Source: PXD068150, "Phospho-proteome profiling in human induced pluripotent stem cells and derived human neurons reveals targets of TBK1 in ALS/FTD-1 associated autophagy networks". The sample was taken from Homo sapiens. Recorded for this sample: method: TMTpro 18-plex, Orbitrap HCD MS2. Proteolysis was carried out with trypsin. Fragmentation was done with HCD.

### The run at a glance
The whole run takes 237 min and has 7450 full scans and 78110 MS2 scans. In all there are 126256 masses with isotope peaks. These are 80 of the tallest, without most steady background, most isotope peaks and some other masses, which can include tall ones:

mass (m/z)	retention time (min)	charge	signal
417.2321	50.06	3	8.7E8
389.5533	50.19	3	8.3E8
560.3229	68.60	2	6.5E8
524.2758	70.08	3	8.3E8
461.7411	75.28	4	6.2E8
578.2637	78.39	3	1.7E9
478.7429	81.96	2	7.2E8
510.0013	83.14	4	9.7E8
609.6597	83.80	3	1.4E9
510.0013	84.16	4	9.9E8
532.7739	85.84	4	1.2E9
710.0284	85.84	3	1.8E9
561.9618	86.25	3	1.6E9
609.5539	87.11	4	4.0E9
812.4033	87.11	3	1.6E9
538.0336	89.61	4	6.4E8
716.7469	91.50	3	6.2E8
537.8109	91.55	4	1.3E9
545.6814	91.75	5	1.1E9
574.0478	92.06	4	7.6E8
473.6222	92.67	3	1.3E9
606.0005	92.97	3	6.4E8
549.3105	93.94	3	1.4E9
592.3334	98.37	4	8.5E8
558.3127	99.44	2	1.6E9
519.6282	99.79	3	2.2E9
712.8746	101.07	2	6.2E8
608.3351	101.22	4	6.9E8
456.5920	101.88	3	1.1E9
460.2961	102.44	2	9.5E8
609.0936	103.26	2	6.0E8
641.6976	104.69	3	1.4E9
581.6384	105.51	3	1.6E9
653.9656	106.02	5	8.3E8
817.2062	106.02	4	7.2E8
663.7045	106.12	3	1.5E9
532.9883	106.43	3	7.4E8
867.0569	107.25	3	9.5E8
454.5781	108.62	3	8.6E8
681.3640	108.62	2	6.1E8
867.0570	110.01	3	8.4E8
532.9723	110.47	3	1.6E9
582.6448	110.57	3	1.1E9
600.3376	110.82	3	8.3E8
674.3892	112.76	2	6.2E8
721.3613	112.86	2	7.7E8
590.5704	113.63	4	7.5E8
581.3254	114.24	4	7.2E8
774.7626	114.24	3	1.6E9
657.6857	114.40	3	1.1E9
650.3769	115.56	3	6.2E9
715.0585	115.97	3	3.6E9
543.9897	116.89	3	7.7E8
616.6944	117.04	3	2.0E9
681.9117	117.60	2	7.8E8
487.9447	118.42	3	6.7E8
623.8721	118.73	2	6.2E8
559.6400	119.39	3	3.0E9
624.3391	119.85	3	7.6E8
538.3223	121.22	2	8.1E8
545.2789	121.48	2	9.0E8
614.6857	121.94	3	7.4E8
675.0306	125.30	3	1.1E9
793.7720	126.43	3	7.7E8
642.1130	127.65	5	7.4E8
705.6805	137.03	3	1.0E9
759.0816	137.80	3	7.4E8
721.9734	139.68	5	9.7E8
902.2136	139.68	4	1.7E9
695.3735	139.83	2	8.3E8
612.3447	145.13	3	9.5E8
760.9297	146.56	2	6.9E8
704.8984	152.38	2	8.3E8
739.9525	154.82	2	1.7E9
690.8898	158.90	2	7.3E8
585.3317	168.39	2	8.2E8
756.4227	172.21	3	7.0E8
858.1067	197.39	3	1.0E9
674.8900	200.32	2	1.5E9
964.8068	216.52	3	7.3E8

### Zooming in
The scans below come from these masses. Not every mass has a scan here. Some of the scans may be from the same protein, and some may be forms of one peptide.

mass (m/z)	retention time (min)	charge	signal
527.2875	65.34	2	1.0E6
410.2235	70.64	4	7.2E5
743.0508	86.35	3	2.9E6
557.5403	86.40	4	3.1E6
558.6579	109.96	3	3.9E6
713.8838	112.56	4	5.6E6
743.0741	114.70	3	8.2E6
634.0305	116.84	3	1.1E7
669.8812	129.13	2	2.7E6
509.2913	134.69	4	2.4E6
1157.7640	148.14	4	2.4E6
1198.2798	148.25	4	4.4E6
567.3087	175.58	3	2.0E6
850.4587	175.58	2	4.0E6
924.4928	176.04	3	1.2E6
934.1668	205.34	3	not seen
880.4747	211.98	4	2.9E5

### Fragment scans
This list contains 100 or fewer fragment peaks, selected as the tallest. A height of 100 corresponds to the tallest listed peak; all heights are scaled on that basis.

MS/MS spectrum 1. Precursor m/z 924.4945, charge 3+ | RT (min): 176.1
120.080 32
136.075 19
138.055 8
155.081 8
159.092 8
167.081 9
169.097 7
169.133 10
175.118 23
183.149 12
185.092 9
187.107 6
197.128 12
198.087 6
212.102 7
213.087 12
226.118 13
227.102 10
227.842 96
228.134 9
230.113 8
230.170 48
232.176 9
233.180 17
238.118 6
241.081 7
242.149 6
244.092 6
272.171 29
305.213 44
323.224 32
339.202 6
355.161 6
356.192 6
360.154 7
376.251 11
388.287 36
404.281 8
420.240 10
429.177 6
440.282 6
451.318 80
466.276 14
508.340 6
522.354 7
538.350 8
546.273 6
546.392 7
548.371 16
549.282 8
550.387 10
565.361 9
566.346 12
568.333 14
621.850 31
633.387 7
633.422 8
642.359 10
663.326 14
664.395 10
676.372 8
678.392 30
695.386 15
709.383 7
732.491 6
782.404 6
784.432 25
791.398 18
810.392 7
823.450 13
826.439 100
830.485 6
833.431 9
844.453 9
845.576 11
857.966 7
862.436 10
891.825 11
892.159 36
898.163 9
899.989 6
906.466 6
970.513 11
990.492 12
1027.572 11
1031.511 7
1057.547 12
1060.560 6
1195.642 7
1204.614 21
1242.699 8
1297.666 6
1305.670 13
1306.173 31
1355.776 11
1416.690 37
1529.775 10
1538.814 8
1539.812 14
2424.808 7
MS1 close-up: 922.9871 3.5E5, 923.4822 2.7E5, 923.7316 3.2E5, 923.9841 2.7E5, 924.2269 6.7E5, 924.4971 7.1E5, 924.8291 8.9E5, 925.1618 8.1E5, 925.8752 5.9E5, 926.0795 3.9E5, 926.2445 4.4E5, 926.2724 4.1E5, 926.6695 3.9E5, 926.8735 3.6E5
Peptide call: (+304.21)-DENFK(+304.21)LPDFSFQEDK(+304.21), 99%
From: Zinc finger FYVE domain-containing protein 16 (ZFYVE16, Q7Z3T8)
Fragment annotation: 120.080: immonium F | 305.213: tag ion | 360.154: int. PDF | 420.240: b1 | 451.318: y1 | 549.282: b2 | 566.346: y2 | 621.850: b5²⁺ | 663.326: b3 | 678.392: b6²⁺ | 695.386: y3 | 782.404: a4 | 784.432: b8²⁺ | 810.392: b4 | 823.450: y4 | 857.966: b9²⁺ | 970.513: y5 | 1057.547: y6 | 1204.614: y7 | 1242.699: b5 | 1355.776: b6 | 1416.690: y9 | 1529.775: y10

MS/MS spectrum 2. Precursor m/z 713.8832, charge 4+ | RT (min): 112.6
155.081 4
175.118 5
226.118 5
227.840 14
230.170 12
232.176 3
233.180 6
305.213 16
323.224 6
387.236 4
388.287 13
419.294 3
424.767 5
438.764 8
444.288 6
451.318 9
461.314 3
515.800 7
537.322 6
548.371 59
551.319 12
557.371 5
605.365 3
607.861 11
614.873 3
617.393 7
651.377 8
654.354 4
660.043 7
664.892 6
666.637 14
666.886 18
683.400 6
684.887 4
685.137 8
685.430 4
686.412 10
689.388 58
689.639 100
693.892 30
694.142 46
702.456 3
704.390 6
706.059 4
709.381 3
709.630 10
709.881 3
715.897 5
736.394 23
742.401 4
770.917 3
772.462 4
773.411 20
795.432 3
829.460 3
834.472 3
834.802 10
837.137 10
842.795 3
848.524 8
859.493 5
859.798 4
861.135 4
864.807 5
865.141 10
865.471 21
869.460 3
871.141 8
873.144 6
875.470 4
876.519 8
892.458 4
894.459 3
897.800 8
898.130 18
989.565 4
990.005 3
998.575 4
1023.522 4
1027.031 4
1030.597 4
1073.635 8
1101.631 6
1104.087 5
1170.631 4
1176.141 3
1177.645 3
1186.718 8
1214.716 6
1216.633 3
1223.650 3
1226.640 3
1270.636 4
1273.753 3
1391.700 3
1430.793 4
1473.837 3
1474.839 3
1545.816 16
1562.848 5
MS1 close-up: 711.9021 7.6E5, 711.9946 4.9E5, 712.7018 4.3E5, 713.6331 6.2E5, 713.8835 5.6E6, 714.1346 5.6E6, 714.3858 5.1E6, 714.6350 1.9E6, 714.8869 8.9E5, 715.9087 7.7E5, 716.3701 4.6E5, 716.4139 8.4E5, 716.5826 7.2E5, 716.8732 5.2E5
Peptide call: (+304.21)-RIQSSPGALSEDK(+304.21)C(+57.02)S(+79.97)PK(+304.21), 99%
From: Kinesin-like protein KIF24 (KIF24, Q5T7B8)
Fragment annotation: 226.118: int. PGA | 305.213: tag ion | 438.764: b5²⁺ | 451.318: y1 | 461.314: b1 | 515.800: b7²⁺ | 548.371: y2 | 551.319: b8²⁺ | 557.371: b2-NH3 | 605.365: y5-H3PO4²⁺ | 607.861: b9²⁺ | 617.393: y3-H3PO4 | 651.377: b10²⁺ | 654.354: y5²⁺ | 660.043: b13³⁺ | 685.430: b3-NH3 | 689.388: p-H3PO4⁴⁺ | 689.639: p-H3PO4⁴⁺ isotope | 702.456: b3 | 709.381: p-H2O⁴⁺ | 709.630: p-NH3⁴⁺ | 709.881: p-NH3⁴⁺ isotope | 715.897: b11²⁺ | 770.917: y8-H3PO4²⁺ | 772.462: b4-NH3 | 773.411: b12²⁺ | 848.524: a5 | 859.493: b5-NH3 | 876.519: b5 | 989.565: b13²⁺ | 1023.522: y13-H2O²⁺ | 1030.597: b7 | 1073.635: a8 | 1101.631: b8 | 1104.087: b15-H3PO4²⁺ | 1186.718: a9 | 1214.716: b9 | 1430.793: b11 | 1545.816: b12

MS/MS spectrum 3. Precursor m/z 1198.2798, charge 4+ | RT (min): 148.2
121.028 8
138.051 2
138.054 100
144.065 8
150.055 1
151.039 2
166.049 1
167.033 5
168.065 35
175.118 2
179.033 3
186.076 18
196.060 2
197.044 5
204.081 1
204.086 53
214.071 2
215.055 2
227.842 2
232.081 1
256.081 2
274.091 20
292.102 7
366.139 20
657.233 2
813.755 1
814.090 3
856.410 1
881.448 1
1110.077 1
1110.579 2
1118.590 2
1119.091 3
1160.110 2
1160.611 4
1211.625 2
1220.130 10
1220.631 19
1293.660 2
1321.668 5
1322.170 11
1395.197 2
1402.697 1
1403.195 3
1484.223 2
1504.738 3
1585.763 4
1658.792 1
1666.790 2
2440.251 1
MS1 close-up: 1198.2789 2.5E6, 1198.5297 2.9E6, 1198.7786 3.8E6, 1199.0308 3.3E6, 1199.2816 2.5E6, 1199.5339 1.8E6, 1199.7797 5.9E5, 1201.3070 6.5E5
Peptide call: no confident match

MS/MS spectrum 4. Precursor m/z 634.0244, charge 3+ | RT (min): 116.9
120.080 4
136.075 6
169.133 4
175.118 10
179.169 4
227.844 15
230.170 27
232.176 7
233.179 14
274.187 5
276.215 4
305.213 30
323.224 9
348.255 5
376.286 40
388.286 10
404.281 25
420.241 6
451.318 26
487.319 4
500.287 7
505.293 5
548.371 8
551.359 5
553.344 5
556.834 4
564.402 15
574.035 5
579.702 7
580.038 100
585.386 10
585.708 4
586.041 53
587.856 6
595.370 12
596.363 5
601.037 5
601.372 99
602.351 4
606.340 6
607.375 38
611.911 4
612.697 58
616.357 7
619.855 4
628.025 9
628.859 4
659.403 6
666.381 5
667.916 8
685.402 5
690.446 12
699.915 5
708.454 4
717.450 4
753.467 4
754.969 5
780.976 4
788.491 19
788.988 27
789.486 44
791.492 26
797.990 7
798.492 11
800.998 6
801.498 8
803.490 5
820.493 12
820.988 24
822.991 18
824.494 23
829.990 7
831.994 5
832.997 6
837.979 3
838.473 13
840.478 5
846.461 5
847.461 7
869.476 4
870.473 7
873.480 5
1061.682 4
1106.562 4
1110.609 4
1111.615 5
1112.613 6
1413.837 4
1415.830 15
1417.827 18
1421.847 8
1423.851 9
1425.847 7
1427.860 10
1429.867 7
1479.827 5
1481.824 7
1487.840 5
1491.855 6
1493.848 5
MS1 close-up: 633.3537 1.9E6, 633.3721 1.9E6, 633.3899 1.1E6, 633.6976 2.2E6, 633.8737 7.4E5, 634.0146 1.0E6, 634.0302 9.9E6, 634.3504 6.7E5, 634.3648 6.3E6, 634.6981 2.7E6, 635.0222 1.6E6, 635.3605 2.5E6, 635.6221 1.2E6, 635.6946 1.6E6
Peptide call: no peptide assigned

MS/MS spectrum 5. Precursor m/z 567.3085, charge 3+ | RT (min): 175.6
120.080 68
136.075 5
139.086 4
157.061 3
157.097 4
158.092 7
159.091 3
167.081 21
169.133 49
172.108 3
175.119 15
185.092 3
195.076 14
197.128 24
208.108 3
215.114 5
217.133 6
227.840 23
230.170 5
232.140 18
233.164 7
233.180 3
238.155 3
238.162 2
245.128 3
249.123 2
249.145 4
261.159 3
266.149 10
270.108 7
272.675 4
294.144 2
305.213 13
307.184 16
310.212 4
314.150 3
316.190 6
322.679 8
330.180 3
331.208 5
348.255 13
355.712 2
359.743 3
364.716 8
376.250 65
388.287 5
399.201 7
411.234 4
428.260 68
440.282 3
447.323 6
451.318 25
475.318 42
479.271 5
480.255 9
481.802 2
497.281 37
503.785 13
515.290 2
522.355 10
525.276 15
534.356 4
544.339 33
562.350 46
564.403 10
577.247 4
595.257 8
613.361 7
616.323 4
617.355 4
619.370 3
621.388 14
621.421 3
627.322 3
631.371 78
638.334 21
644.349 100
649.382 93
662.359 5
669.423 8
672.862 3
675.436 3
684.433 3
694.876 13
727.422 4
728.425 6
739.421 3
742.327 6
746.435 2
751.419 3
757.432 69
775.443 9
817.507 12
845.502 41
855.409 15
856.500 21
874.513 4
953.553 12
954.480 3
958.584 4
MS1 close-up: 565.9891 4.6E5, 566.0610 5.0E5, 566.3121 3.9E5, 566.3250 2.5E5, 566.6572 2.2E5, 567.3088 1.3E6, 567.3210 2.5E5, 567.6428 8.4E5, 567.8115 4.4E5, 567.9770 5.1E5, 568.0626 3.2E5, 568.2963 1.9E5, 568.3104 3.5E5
Peptide call: (+304.21)-AVSSPVLFS(+79.97)PVGR, 99%
From: Nuclear pore complex protein Nup133 (NUP133, Q8WUM0)
Fragment annotation: 120.080: immonium F | 157.097: int. VG | 158.092: y1-NH3 | 167.081: int. SP-H2O | 169.133: int. PV-CO | 175.119: y1 | 185.092: int. SP | 197.128: int. PV | 215.114: y2-NH3 | 232.140: y2 | 233.164: int. LF-CO | 249.145: y5-H3PO4²⁺ | 261.159: int. LF | 305.213: tag ion | 310.212: int. PVL | 322.679: y6-H3PO4²⁺ | 331.208: y3 | 348.255: a1 | 376.250: b1 | 411.234: y4-NH3 | 428.260: y4 | 447.323: a2 | 475.318: b2 | 497.281: y5-H3PO4 | 534.356: a3 | 544.339: b3-H2O | 562.350: b3 | 577.247: y5-H2O | 595.257: y5 | 621.388: a4 | 631.371: b4-H2O | 644.349: y6-H3PO4 | 649.382: b4 | 728.425: b5-H2O | 742.327: y6 | 746.435: b5 | 757.432: y7-H3PO4 | 817.507: a6 | 845.502: b6 | 855.409: y7 | 856.500: y8-H3PO4 | 953.553: y9-H3PO4 | 954.480: y8 | 958.584: b7

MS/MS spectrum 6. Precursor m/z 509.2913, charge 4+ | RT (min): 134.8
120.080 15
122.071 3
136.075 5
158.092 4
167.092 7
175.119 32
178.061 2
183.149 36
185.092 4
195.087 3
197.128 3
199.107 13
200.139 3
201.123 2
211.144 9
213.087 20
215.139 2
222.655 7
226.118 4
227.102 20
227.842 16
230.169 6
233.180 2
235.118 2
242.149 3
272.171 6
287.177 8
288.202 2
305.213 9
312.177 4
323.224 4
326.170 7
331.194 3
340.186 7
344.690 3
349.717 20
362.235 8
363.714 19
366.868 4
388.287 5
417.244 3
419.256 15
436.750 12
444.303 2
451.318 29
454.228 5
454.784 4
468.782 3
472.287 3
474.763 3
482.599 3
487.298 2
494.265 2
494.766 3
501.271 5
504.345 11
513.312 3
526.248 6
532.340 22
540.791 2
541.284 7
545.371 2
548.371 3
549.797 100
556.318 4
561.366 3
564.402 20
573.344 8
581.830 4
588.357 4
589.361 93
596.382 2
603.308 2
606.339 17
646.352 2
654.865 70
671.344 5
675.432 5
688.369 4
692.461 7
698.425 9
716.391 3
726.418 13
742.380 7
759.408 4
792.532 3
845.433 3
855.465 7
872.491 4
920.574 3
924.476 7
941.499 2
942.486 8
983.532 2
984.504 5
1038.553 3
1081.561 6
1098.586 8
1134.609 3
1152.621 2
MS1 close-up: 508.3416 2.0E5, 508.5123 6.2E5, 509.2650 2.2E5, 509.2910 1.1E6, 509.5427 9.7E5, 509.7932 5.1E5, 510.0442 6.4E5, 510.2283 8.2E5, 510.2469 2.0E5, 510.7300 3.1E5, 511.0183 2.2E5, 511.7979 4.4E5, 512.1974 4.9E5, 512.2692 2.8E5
Peptide call: (+304.21)-GGLGHPLPELADELRR, 99%
From: Semaphorin-4C (SEMA4C, Q9C0C4)
Fragment annotation: 158.092: y1-NH3 | 167.092: int. GH-CO | 175.119: y1 | 183.149: int. PL-CO | 195.087: int. GH | 199.107: int. PE-CO | 211.144: int. PL | 222.655: y3²⁺ | 227.102: int. PE | 235.118: int. HP | 287.177: y4²⁺ | 305.213: tag ion | 340.186: int. LPE | 344.690: y5²⁺ | 362.235: b1 | 363.714: b5²⁺ | 366.868: y9³⁺ | 419.256: b2 | 436.750: y7²⁺ | 444.303: y3 | 468.782: b7²⁺ | 482.599: y12³⁺ | 501.271: y8²⁺ | 504.345: a3 | 526.248: int. PELAD | 532.340: b3 | 540.791: y9-H2O²⁺ | 541.284: y9-NH3²⁺ | 549.797: y9²⁺ | 556.318: y4-NH3 | 561.366: a4 | 573.344: y4 | 581.830: b9²⁺ | 589.361: b4 | 606.339: y10²⁺ | 646.352: y11-NH3²⁺ | 654.865: y11²⁺ | 671.344: y5-NH3 | 688.369: y5 | 698.425: a5 | 726.418: b5 | 742.380: y6-NH3 | 759.408: y6 | 855.465: y7-NH3 | 872.491: y7 | 983.532: y8-H2O | 984.504: y8-NH3 | 1081.561: y9-NH3 | 1098.586: y9

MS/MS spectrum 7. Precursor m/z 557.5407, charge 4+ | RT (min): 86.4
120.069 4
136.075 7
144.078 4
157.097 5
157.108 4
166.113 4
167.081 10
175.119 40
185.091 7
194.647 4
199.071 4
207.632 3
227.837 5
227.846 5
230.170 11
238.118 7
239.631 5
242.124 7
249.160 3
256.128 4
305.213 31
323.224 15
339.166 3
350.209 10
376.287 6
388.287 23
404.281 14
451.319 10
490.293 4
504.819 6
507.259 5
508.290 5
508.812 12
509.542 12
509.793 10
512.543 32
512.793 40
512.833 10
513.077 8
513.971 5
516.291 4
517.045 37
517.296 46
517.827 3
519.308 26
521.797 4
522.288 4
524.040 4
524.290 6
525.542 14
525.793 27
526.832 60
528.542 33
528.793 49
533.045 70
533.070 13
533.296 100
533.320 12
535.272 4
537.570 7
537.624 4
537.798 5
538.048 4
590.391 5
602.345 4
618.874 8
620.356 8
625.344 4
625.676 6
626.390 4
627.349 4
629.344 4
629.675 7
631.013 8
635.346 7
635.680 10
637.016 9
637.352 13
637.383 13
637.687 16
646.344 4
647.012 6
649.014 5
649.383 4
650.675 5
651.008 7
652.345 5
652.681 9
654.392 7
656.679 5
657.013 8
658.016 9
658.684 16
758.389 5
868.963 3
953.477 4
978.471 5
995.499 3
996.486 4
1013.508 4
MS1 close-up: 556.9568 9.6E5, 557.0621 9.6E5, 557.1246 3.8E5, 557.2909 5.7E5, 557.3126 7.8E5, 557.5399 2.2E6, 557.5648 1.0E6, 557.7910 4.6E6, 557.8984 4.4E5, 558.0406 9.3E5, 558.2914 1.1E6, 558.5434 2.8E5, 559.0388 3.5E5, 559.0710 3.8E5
Peptide call: (+304.21)-VDTK(+304.21)PSATSSS(+79.97)M(+15.99)RR, 35% or (+304.21)-VDTK(+304.21)PSATS(+79.97)SSM(+15.99)RR, 25% or (+304.21)-VDTK(+304.21)PSATSS(+79.97)SM(+15.99)RR, 20% or (+304.21)-VDTK(+304.21)PSAT(+79.97)SSSM(+15.99)RR, 10%
These differ only in where the modification sits.
From: Solute carrier family 45 member 4 (SLC45A4, Q5BKX6)
Fragment annotation (first sequence): 157.108: y1-H2O | 166.113: y2²⁺ | 175.119: y1 | 207.632: y3-CH4SO²⁺ | 238.118: int. PSA-H2O | 239.631: y3²⁺ | 256.128: int. PSA | 305.213: tag ion | 376.287: a1 | 404.281: b1 | 517.827: b4-H2O²⁺ | 519.308: b2 | 526.832: b4²⁺ | 533.045: p-H3PO4⁴⁺ | 533.296: p-H3PO4⁴⁺ isotope | 602.345: b3-H2O | 618.874: b6²⁺ | 620.356: b3 | 649.383: int. DTK(+304.21) | 654.392: b7²⁺

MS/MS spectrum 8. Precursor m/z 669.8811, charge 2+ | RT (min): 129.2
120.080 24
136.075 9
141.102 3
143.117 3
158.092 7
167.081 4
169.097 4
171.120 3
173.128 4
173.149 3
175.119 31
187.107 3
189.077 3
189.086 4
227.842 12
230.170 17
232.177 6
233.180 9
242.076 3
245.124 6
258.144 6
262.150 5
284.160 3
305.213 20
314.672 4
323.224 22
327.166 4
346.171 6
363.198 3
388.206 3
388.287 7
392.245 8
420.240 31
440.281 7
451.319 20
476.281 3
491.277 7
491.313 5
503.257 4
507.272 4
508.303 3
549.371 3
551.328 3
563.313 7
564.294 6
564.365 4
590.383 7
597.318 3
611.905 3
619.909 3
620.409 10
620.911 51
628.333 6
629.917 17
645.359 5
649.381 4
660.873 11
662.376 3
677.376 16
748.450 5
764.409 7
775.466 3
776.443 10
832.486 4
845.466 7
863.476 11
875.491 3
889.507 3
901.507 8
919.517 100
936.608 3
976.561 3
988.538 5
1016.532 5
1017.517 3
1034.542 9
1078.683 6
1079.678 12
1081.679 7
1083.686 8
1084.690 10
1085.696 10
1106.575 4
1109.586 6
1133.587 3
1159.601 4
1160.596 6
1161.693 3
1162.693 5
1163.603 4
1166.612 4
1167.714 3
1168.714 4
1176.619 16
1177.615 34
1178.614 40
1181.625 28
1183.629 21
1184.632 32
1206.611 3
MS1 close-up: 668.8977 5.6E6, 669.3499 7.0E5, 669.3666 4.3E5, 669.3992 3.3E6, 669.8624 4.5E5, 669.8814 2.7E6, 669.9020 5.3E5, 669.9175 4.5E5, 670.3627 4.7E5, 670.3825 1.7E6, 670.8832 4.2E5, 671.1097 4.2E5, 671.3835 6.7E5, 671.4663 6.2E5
Peptide call: (+304.21)-N(+0.98)SGLVSITSR, 99%
From: Nuclear pore complex protein Nup133 (NUP133, Q8WUM0)
Fragment annotation: 158.092: y1-NH3 | 175.119: y1 | 245.124: y2-NH3 | 258.144: int. SGL | 262.150: y2 | 305.213: tag ion | 346.171: y3-NH3 | 363.198: y3 | 392.245: a1 | 420.240: b1 | 476.281: y4 | 507.272: b2 | 563.313: y5 | 564.294: b3 | 645.359: y6-NH3 | 649.381: a4 | 660.873: p-H2O²⁺ | 662.376: y6 | 677.376: b4 | 748.450: a5 | 775.466: y7 | 776.443: b5 | 832.486: y8 | 845.466: b6-H2O | 863.476: b6 | 901.507: y9-H2O | 919.517: y9 | 976.561: b7

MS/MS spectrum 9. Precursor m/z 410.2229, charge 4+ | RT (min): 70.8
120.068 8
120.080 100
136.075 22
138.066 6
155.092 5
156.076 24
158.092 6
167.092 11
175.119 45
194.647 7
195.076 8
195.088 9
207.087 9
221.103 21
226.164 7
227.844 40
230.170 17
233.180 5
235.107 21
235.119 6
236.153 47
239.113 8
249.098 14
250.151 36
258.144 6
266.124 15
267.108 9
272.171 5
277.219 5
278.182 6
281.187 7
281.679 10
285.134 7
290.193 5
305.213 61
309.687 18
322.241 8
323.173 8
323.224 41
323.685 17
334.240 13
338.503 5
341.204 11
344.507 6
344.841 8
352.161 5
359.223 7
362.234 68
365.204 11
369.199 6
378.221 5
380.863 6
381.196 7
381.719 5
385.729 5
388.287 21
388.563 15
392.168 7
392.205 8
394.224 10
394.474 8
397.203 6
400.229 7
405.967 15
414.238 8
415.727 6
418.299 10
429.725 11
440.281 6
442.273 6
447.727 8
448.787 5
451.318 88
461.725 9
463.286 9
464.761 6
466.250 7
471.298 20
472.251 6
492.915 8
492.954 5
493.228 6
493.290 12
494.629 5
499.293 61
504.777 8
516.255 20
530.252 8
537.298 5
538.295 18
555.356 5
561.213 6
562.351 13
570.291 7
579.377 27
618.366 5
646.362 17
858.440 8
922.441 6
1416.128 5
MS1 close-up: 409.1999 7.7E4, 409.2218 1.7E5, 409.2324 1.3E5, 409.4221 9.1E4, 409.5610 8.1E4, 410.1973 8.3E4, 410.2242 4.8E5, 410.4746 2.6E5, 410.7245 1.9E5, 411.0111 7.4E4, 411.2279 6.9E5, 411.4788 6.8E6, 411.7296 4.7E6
Peptide call: (+304.21)-GHFM(+15.99)EHQK(+304.21), 99%
From: Zinc finger protein 184 (ZNF184, Q99676)
Fragment annotation: 120.080: immonium F | 226.164: y1²⁺ | 250.151: b2²⁺ | 281.679: y2-NH3²⁺ | 290.193: y2²⁺ | 305.213: tag ion | 323.685: b3²⁺ | 334.240: a1 | 362.234: b1 | 394.224: p-CH4SO⁴⁺ | 394.474: p-CH4SO⁴⁺ isotope | 397.203: b4²⁺ | 405.967: p-NH3⁴⁺ | 414.238: y4-H2O²⁺ | 451.318: y1 | 461.725: b5²⁺ | 471.298: a2 | 499.293: b2 | 530.252: b6²⁺ | 538.295: y6-CH4SO²⁺ | 561.213: int. HFM(+15.99)E | 562.351: y2-NH3 | 570.291: y6²⁺ | 579.377: y2 | 618.366: a3 | 646.362: b3 | 858.440: b5-CH4SO | 922.441: b5

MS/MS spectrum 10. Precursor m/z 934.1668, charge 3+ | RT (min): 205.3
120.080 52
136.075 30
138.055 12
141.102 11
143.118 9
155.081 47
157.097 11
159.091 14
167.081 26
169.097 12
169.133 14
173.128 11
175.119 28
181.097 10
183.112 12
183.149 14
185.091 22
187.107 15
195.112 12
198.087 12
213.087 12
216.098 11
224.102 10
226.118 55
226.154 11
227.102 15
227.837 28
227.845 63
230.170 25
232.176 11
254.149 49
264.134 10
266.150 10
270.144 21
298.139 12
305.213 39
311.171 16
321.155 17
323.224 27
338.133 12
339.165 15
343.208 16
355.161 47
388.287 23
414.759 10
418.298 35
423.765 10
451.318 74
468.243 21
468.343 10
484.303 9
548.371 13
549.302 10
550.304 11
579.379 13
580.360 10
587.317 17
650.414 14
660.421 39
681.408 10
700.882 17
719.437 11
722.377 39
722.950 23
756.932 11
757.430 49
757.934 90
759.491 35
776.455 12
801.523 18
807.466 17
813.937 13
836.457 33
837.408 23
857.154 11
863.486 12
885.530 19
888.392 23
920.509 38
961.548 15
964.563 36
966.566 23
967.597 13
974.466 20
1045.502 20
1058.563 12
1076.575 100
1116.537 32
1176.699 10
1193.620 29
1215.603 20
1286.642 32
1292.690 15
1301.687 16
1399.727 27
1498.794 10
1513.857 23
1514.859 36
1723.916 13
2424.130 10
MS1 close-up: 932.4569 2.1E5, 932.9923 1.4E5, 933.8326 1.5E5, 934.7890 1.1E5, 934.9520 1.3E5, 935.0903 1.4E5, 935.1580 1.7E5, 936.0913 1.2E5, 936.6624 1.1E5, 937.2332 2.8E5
Peptide call: no peptide assigned

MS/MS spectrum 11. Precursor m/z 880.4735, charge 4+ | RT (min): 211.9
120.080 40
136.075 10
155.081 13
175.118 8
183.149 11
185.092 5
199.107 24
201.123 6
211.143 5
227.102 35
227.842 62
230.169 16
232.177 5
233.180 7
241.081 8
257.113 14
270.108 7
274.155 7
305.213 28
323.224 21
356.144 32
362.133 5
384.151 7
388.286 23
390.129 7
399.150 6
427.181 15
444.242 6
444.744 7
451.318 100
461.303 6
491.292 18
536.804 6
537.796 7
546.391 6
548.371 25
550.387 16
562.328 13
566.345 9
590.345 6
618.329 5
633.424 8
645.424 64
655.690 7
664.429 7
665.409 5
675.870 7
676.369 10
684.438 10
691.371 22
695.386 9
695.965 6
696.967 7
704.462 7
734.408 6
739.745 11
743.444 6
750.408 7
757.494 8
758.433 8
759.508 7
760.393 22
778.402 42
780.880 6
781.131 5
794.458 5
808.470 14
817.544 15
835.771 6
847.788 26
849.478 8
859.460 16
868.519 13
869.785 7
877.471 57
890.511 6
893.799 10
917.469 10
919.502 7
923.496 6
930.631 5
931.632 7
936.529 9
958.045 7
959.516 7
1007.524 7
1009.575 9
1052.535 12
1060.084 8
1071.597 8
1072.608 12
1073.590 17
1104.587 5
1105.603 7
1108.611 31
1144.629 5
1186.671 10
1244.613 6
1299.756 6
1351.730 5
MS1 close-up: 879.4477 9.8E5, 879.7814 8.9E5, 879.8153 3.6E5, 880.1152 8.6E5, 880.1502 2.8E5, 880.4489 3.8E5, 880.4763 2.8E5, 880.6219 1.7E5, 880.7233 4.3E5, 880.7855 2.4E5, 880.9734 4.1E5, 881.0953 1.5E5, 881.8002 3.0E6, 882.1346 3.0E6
Peptide call: (+304.21)-WAESVPEEAPGFSNTSLIILHQLEDK(+304.21), 99%
From: Nuclear pore complex protein Nup133 (NUP133, Q8WUM0)
Fragment annotation: 120.080: immonium F | 305.213: tag ion | 356.144: int. PEE | 427.181: int. PEEA | 451.318: y1 | 491.292: b1 | 562.328: b2 | 566.345: y2 | 691.371: b3 | 695.386: y3 | 750.408: a4 | 760.393: b4-H2O | 778.402: b4 | 808.470: y4 | 849.478: a5 | 859.460: b5-H2O | 877.471: b5 | 919.502: y5-NH3 | 936.529: y5 | 958.045: y14²⁺ | 1060.084: y16²⁺ | 1073.590: y6 | 1108.611: y17²⁺ | 1186.671: y7 | 1299.756: y8

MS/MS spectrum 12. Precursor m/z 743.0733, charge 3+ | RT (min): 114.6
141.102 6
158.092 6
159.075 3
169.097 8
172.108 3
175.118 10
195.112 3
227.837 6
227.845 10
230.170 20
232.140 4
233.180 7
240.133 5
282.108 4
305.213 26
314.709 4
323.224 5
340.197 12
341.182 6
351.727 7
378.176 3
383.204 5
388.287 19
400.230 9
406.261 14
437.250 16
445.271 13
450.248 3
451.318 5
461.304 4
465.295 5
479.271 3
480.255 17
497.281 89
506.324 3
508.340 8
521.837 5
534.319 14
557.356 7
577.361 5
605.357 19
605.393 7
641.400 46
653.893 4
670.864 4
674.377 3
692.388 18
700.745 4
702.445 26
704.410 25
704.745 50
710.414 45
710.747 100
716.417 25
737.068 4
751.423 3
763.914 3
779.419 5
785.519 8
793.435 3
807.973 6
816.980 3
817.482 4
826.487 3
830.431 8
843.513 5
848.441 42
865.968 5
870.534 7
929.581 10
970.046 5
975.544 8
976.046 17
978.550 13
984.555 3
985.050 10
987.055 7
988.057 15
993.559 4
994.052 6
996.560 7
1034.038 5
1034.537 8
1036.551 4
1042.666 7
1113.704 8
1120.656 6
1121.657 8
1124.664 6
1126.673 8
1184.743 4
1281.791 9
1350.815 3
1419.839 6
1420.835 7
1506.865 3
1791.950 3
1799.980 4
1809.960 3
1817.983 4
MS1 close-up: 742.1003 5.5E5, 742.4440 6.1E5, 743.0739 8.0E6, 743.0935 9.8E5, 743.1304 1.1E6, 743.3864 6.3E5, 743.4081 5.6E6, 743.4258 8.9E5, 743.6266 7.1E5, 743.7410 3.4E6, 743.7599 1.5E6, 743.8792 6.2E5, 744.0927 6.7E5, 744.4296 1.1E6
Peptide call: (+304.21)-TQASSS(+79.97)PAALK(+304.21)PPAGR, 98%
From: Bridge-like lipid transfer protein family member 3A (BLTP3A, Q6BDS2)
Fragment annotation: 158.092: y1-NH3 | 175.118: y1 | 232.140: y2 | 240.133: int. PAA | 305.213: tag ion | 383.204: y4-NH3 | 400.230: y4 | 406.261: b1 | 465.295: y6²⁺ | 480.255: y5-NH3 | 497.281: y5 | 506.324: a2 | 521.837: y7²⁺ | 534.319: b2 | 557.356: y8²⁺ | 577.361: a3 | 605.357: b3 | 641.400: y10²⁺ | 674.377: b4-H2O | 692.388: b4 | 710.414: p-H3PO4³⁺ | 710.747: p-H3PO4³⁺ isotope | 737.068: p-H2O³⁺ | 751.423: a5 | 779.419: b5 | 785.519: int. PAALK(+304.21) | 816.980: b11-H3PO4²⁺ | 817.482: b11-H3PO4²⁺ isotope | 848.441: b6-H3PO4 | 865.968: b11²⁺ | 929.581: y6 | 1042.666: y7 | 1113.704: y8 | 1184.743: y9 | 1281.791: y10 | 1350.815: y11-H3PO4 | 1809.960: b12-H2O

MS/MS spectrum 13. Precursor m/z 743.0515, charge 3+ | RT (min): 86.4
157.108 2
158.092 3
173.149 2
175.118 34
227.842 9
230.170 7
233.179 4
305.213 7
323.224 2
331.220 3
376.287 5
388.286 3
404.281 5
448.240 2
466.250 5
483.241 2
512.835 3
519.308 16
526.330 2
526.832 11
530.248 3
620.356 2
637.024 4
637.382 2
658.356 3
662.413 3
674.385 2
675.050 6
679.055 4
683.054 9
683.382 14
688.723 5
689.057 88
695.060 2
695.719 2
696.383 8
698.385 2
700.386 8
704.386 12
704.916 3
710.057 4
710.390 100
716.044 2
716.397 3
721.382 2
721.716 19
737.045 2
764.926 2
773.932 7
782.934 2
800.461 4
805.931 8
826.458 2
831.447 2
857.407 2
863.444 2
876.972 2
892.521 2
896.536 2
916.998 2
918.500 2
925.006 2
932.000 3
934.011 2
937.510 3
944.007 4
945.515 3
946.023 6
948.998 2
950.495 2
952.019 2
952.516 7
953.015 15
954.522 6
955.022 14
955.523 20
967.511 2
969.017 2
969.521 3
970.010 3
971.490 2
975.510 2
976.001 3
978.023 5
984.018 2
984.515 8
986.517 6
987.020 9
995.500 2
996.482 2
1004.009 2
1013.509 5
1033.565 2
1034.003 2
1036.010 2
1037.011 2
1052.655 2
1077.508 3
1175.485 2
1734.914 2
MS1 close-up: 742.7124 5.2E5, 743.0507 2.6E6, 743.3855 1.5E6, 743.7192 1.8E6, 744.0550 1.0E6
Peptide call: (+304.21)-VDTK(+304.21)PSATSS(+79.97)SM(+15.99)RR, 35% or (+304.21)-VDTK(+304.21)PSATSSS(+79.97)M(+15.99)RR, 35% or (+304.21)-VDTK(+304.21)PSATS(+79.97)SSM(+15.99)RR, 25%
These differ only in where the modification sits.
From: Solute carrier family 45 member 4 (SLC45A4, Q5BKX6)
Fragment annotation (first sequence): 157.108: y1-H2O | 158.092: y1-NH3 | 175.118: y1 | 305.213: tag ion | 331.220: y2 | 376.287: a1 | 404.281: b1 | 519.308: b2 | 526.832: b4²⁺ | 620.356: b3 | 704.916: b8²⁺ | 710.390: p-H3PO4³⁺ | 721.716: p-CH4SO³⁺ | 737.045: p-H2O³⁺ | 805.931: y12-H3PO4²⁺ | 826.458: b11-H3PO4²⁺ | 863.444: y13-H3PO4²⁺ | 978.023: b13-H3PO4²⁺ | 1052.655: b4 | 1077.508: y10-H3PO4 | 1175.485: y10

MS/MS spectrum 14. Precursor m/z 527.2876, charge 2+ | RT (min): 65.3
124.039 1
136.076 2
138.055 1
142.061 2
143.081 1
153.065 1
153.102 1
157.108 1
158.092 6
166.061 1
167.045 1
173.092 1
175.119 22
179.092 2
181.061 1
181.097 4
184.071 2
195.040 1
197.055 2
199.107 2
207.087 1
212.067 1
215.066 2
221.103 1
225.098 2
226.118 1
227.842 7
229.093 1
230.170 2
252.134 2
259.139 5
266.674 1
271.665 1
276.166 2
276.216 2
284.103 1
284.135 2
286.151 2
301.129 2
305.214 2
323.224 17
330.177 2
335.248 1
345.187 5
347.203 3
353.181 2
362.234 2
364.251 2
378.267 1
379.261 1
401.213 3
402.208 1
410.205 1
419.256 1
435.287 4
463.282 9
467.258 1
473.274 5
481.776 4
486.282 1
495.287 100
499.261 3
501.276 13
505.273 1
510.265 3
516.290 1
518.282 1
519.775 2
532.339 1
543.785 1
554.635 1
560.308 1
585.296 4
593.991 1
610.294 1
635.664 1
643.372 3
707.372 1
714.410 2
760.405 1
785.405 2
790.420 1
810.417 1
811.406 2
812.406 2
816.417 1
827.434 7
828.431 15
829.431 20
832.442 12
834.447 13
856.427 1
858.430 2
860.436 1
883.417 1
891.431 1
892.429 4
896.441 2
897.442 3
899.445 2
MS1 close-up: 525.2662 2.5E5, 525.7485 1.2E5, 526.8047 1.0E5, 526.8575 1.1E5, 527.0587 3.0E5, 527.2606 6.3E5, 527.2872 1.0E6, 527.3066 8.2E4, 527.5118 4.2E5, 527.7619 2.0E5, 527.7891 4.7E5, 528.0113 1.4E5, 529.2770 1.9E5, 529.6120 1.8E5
Peptide call: (+304.21)-GTPM(+15.99)ATR, 90%
From: Nuclear pore complex protein Nup133 (NUP133, Q8WUM0)
Fragment annotation: 157.108: y1-H2O | 158.092: y1-NH3 | 175.119: y1 | 259.139: y2-NH3 | 276.166: y2 | 305.214: tag ion | 330.177: y3-NH3 | 347.203: y3 | 362.234: b1 | 435.287: a2 | 463.282: b2 | 495.287: p-CH4SO²⁺ | 518.282: p-H2O²⁺ | 532.339: a3 | 643.372: b4-CH4SO | 707.372: b4 | 714.410: b5-CH4SO

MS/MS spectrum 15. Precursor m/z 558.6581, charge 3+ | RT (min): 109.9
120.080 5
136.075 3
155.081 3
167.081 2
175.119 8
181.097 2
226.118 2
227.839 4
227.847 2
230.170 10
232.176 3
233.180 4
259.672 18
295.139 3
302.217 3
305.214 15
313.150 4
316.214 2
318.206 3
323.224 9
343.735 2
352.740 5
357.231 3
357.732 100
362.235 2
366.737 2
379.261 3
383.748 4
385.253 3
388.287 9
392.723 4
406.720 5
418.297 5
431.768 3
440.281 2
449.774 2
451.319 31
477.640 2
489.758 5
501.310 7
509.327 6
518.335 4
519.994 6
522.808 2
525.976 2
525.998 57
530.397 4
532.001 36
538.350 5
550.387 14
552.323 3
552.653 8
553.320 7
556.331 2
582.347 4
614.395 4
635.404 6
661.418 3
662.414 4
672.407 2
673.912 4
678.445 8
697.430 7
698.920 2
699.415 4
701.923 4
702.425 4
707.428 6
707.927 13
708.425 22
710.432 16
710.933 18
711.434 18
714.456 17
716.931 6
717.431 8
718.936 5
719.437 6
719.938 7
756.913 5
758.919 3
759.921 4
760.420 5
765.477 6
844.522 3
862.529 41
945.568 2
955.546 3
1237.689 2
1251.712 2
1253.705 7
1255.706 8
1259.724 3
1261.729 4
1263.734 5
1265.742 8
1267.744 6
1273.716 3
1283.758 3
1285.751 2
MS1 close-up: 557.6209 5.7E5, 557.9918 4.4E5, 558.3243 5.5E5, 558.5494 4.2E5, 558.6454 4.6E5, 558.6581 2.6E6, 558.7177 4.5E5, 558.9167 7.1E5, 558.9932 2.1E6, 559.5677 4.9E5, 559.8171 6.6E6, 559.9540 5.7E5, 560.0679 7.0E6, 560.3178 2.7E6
Peptide call: (+304.21)-GRIT(+79.97)PSQVK(+304.21), 99%
From: Vacuolar protein sorting-associated protein 8 homolog (VPS8, Q8N3P4)
Fragment annotation: 259.672: b2²⁺ | 295.139: int. PSQ-H2O | 305.214: tag ion | 313.150: int. PSQ | 316.214: b3²⁺ | 357.732: b4-H3PO4²⁺ | 362.235: b1 | 406.720: b4²⁺ | 431.768: y5²⁺ | 449.774: b6-H3PO4²⁺ | 451.319: y1 | 489.758: b6-H2O²⁺ | 501.310: b2-NH3 | 518.335: b2 | 525.998: p-H3PO4³⁺ | 550.387: y2 | 552.653: p-H2O³⁺ | 614.395: b3-NH3 | 661.418: y3-NH3 | 678.445: y3 | 714.456: b4-H3PO4 | 765.477: y4 | 844.522: y5-H2O | 862.529: y5 | 945.568: y6-H3PO4

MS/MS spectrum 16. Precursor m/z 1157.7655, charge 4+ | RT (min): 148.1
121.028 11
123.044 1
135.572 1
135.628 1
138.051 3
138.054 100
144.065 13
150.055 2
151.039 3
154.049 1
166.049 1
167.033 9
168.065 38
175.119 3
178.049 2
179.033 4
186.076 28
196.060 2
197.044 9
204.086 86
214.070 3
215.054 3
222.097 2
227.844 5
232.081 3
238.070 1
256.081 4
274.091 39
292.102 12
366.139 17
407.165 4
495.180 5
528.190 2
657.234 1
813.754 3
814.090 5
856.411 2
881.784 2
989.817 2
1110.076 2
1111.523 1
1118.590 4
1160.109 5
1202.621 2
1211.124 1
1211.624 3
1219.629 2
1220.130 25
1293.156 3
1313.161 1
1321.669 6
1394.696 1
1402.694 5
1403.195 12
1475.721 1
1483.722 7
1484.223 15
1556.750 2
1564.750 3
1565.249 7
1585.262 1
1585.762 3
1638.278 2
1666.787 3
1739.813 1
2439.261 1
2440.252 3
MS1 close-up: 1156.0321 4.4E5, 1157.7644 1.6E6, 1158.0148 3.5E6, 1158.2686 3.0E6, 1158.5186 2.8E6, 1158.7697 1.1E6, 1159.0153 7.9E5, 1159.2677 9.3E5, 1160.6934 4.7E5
Peptide call: none found

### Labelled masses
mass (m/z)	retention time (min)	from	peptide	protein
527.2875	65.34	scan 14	(+304.21)-GTPM(+15.99)ATR	NUP133
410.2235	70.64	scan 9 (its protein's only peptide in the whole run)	(+304.21)-GHFM(+15.99)EHQK(+304.21)	ZNF184 (rests on one peptide)
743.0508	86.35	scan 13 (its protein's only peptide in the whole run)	(+304.21)-VDTK(+304.21)PSATSS(+79.97)SM(+15.99)RR (site uncertain)	SLC45A4 (rests on one peptide)
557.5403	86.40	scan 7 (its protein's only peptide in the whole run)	(+304.21)-VDTK(+304.21)PSATSSS(+79.97)M(+15.99)RR (site uncertain)	SLC45A4 (rests on one peptide)
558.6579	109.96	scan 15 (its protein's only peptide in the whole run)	(+304.21)-GRIT(+79.97)PSQVK(+304.21)	VPS8 (rests on one peptide)
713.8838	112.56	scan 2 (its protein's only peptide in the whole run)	(+304.21)-RIQSSPGALSEDK(+304.21)C(+57.02)S(+79.97)PK(+304.21)	KIF24 (rests on one peptide)
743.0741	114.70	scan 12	(+304.21)-TQASSS(+79.97)PAALK(+304.21)PPAGR	BLTP3A
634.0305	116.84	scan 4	unlabelled	-
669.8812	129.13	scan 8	(+304.21)-N(+0.98)SGLVSITSR	NUP133
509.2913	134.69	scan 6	(+304.21)-GGLGHPLPELADELRR	SEMA4C
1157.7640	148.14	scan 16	unlabelled	-
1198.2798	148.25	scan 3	unlabelled	-
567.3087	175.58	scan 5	(+304.21)-AVSSPVLFS(+79.97)PVGR	NUP133
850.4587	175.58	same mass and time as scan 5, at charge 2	(+304.21)-AVSSPVLFS(+79.97)PVGR	NUP133
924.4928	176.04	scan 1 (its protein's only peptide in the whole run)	(+304.21)-DENFK(+304.21)LPDFSFQEDK(+304.21)	ZFYVE16 (rests on one peptide)
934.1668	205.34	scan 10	unlabelled	-
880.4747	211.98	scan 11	(+304.21)-WAESVPEEAPGFSNTSLIILHQLEDK(+304.21)	NUP133

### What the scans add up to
- Scans 5, 8, 11 and 14: 4 peptides of Nuclear pore complex protein Nup133 (NUP133, Q8WUM0). These scans cover residues 42-54, 467-476, 579-604 and 631-637 of its 1156 residues.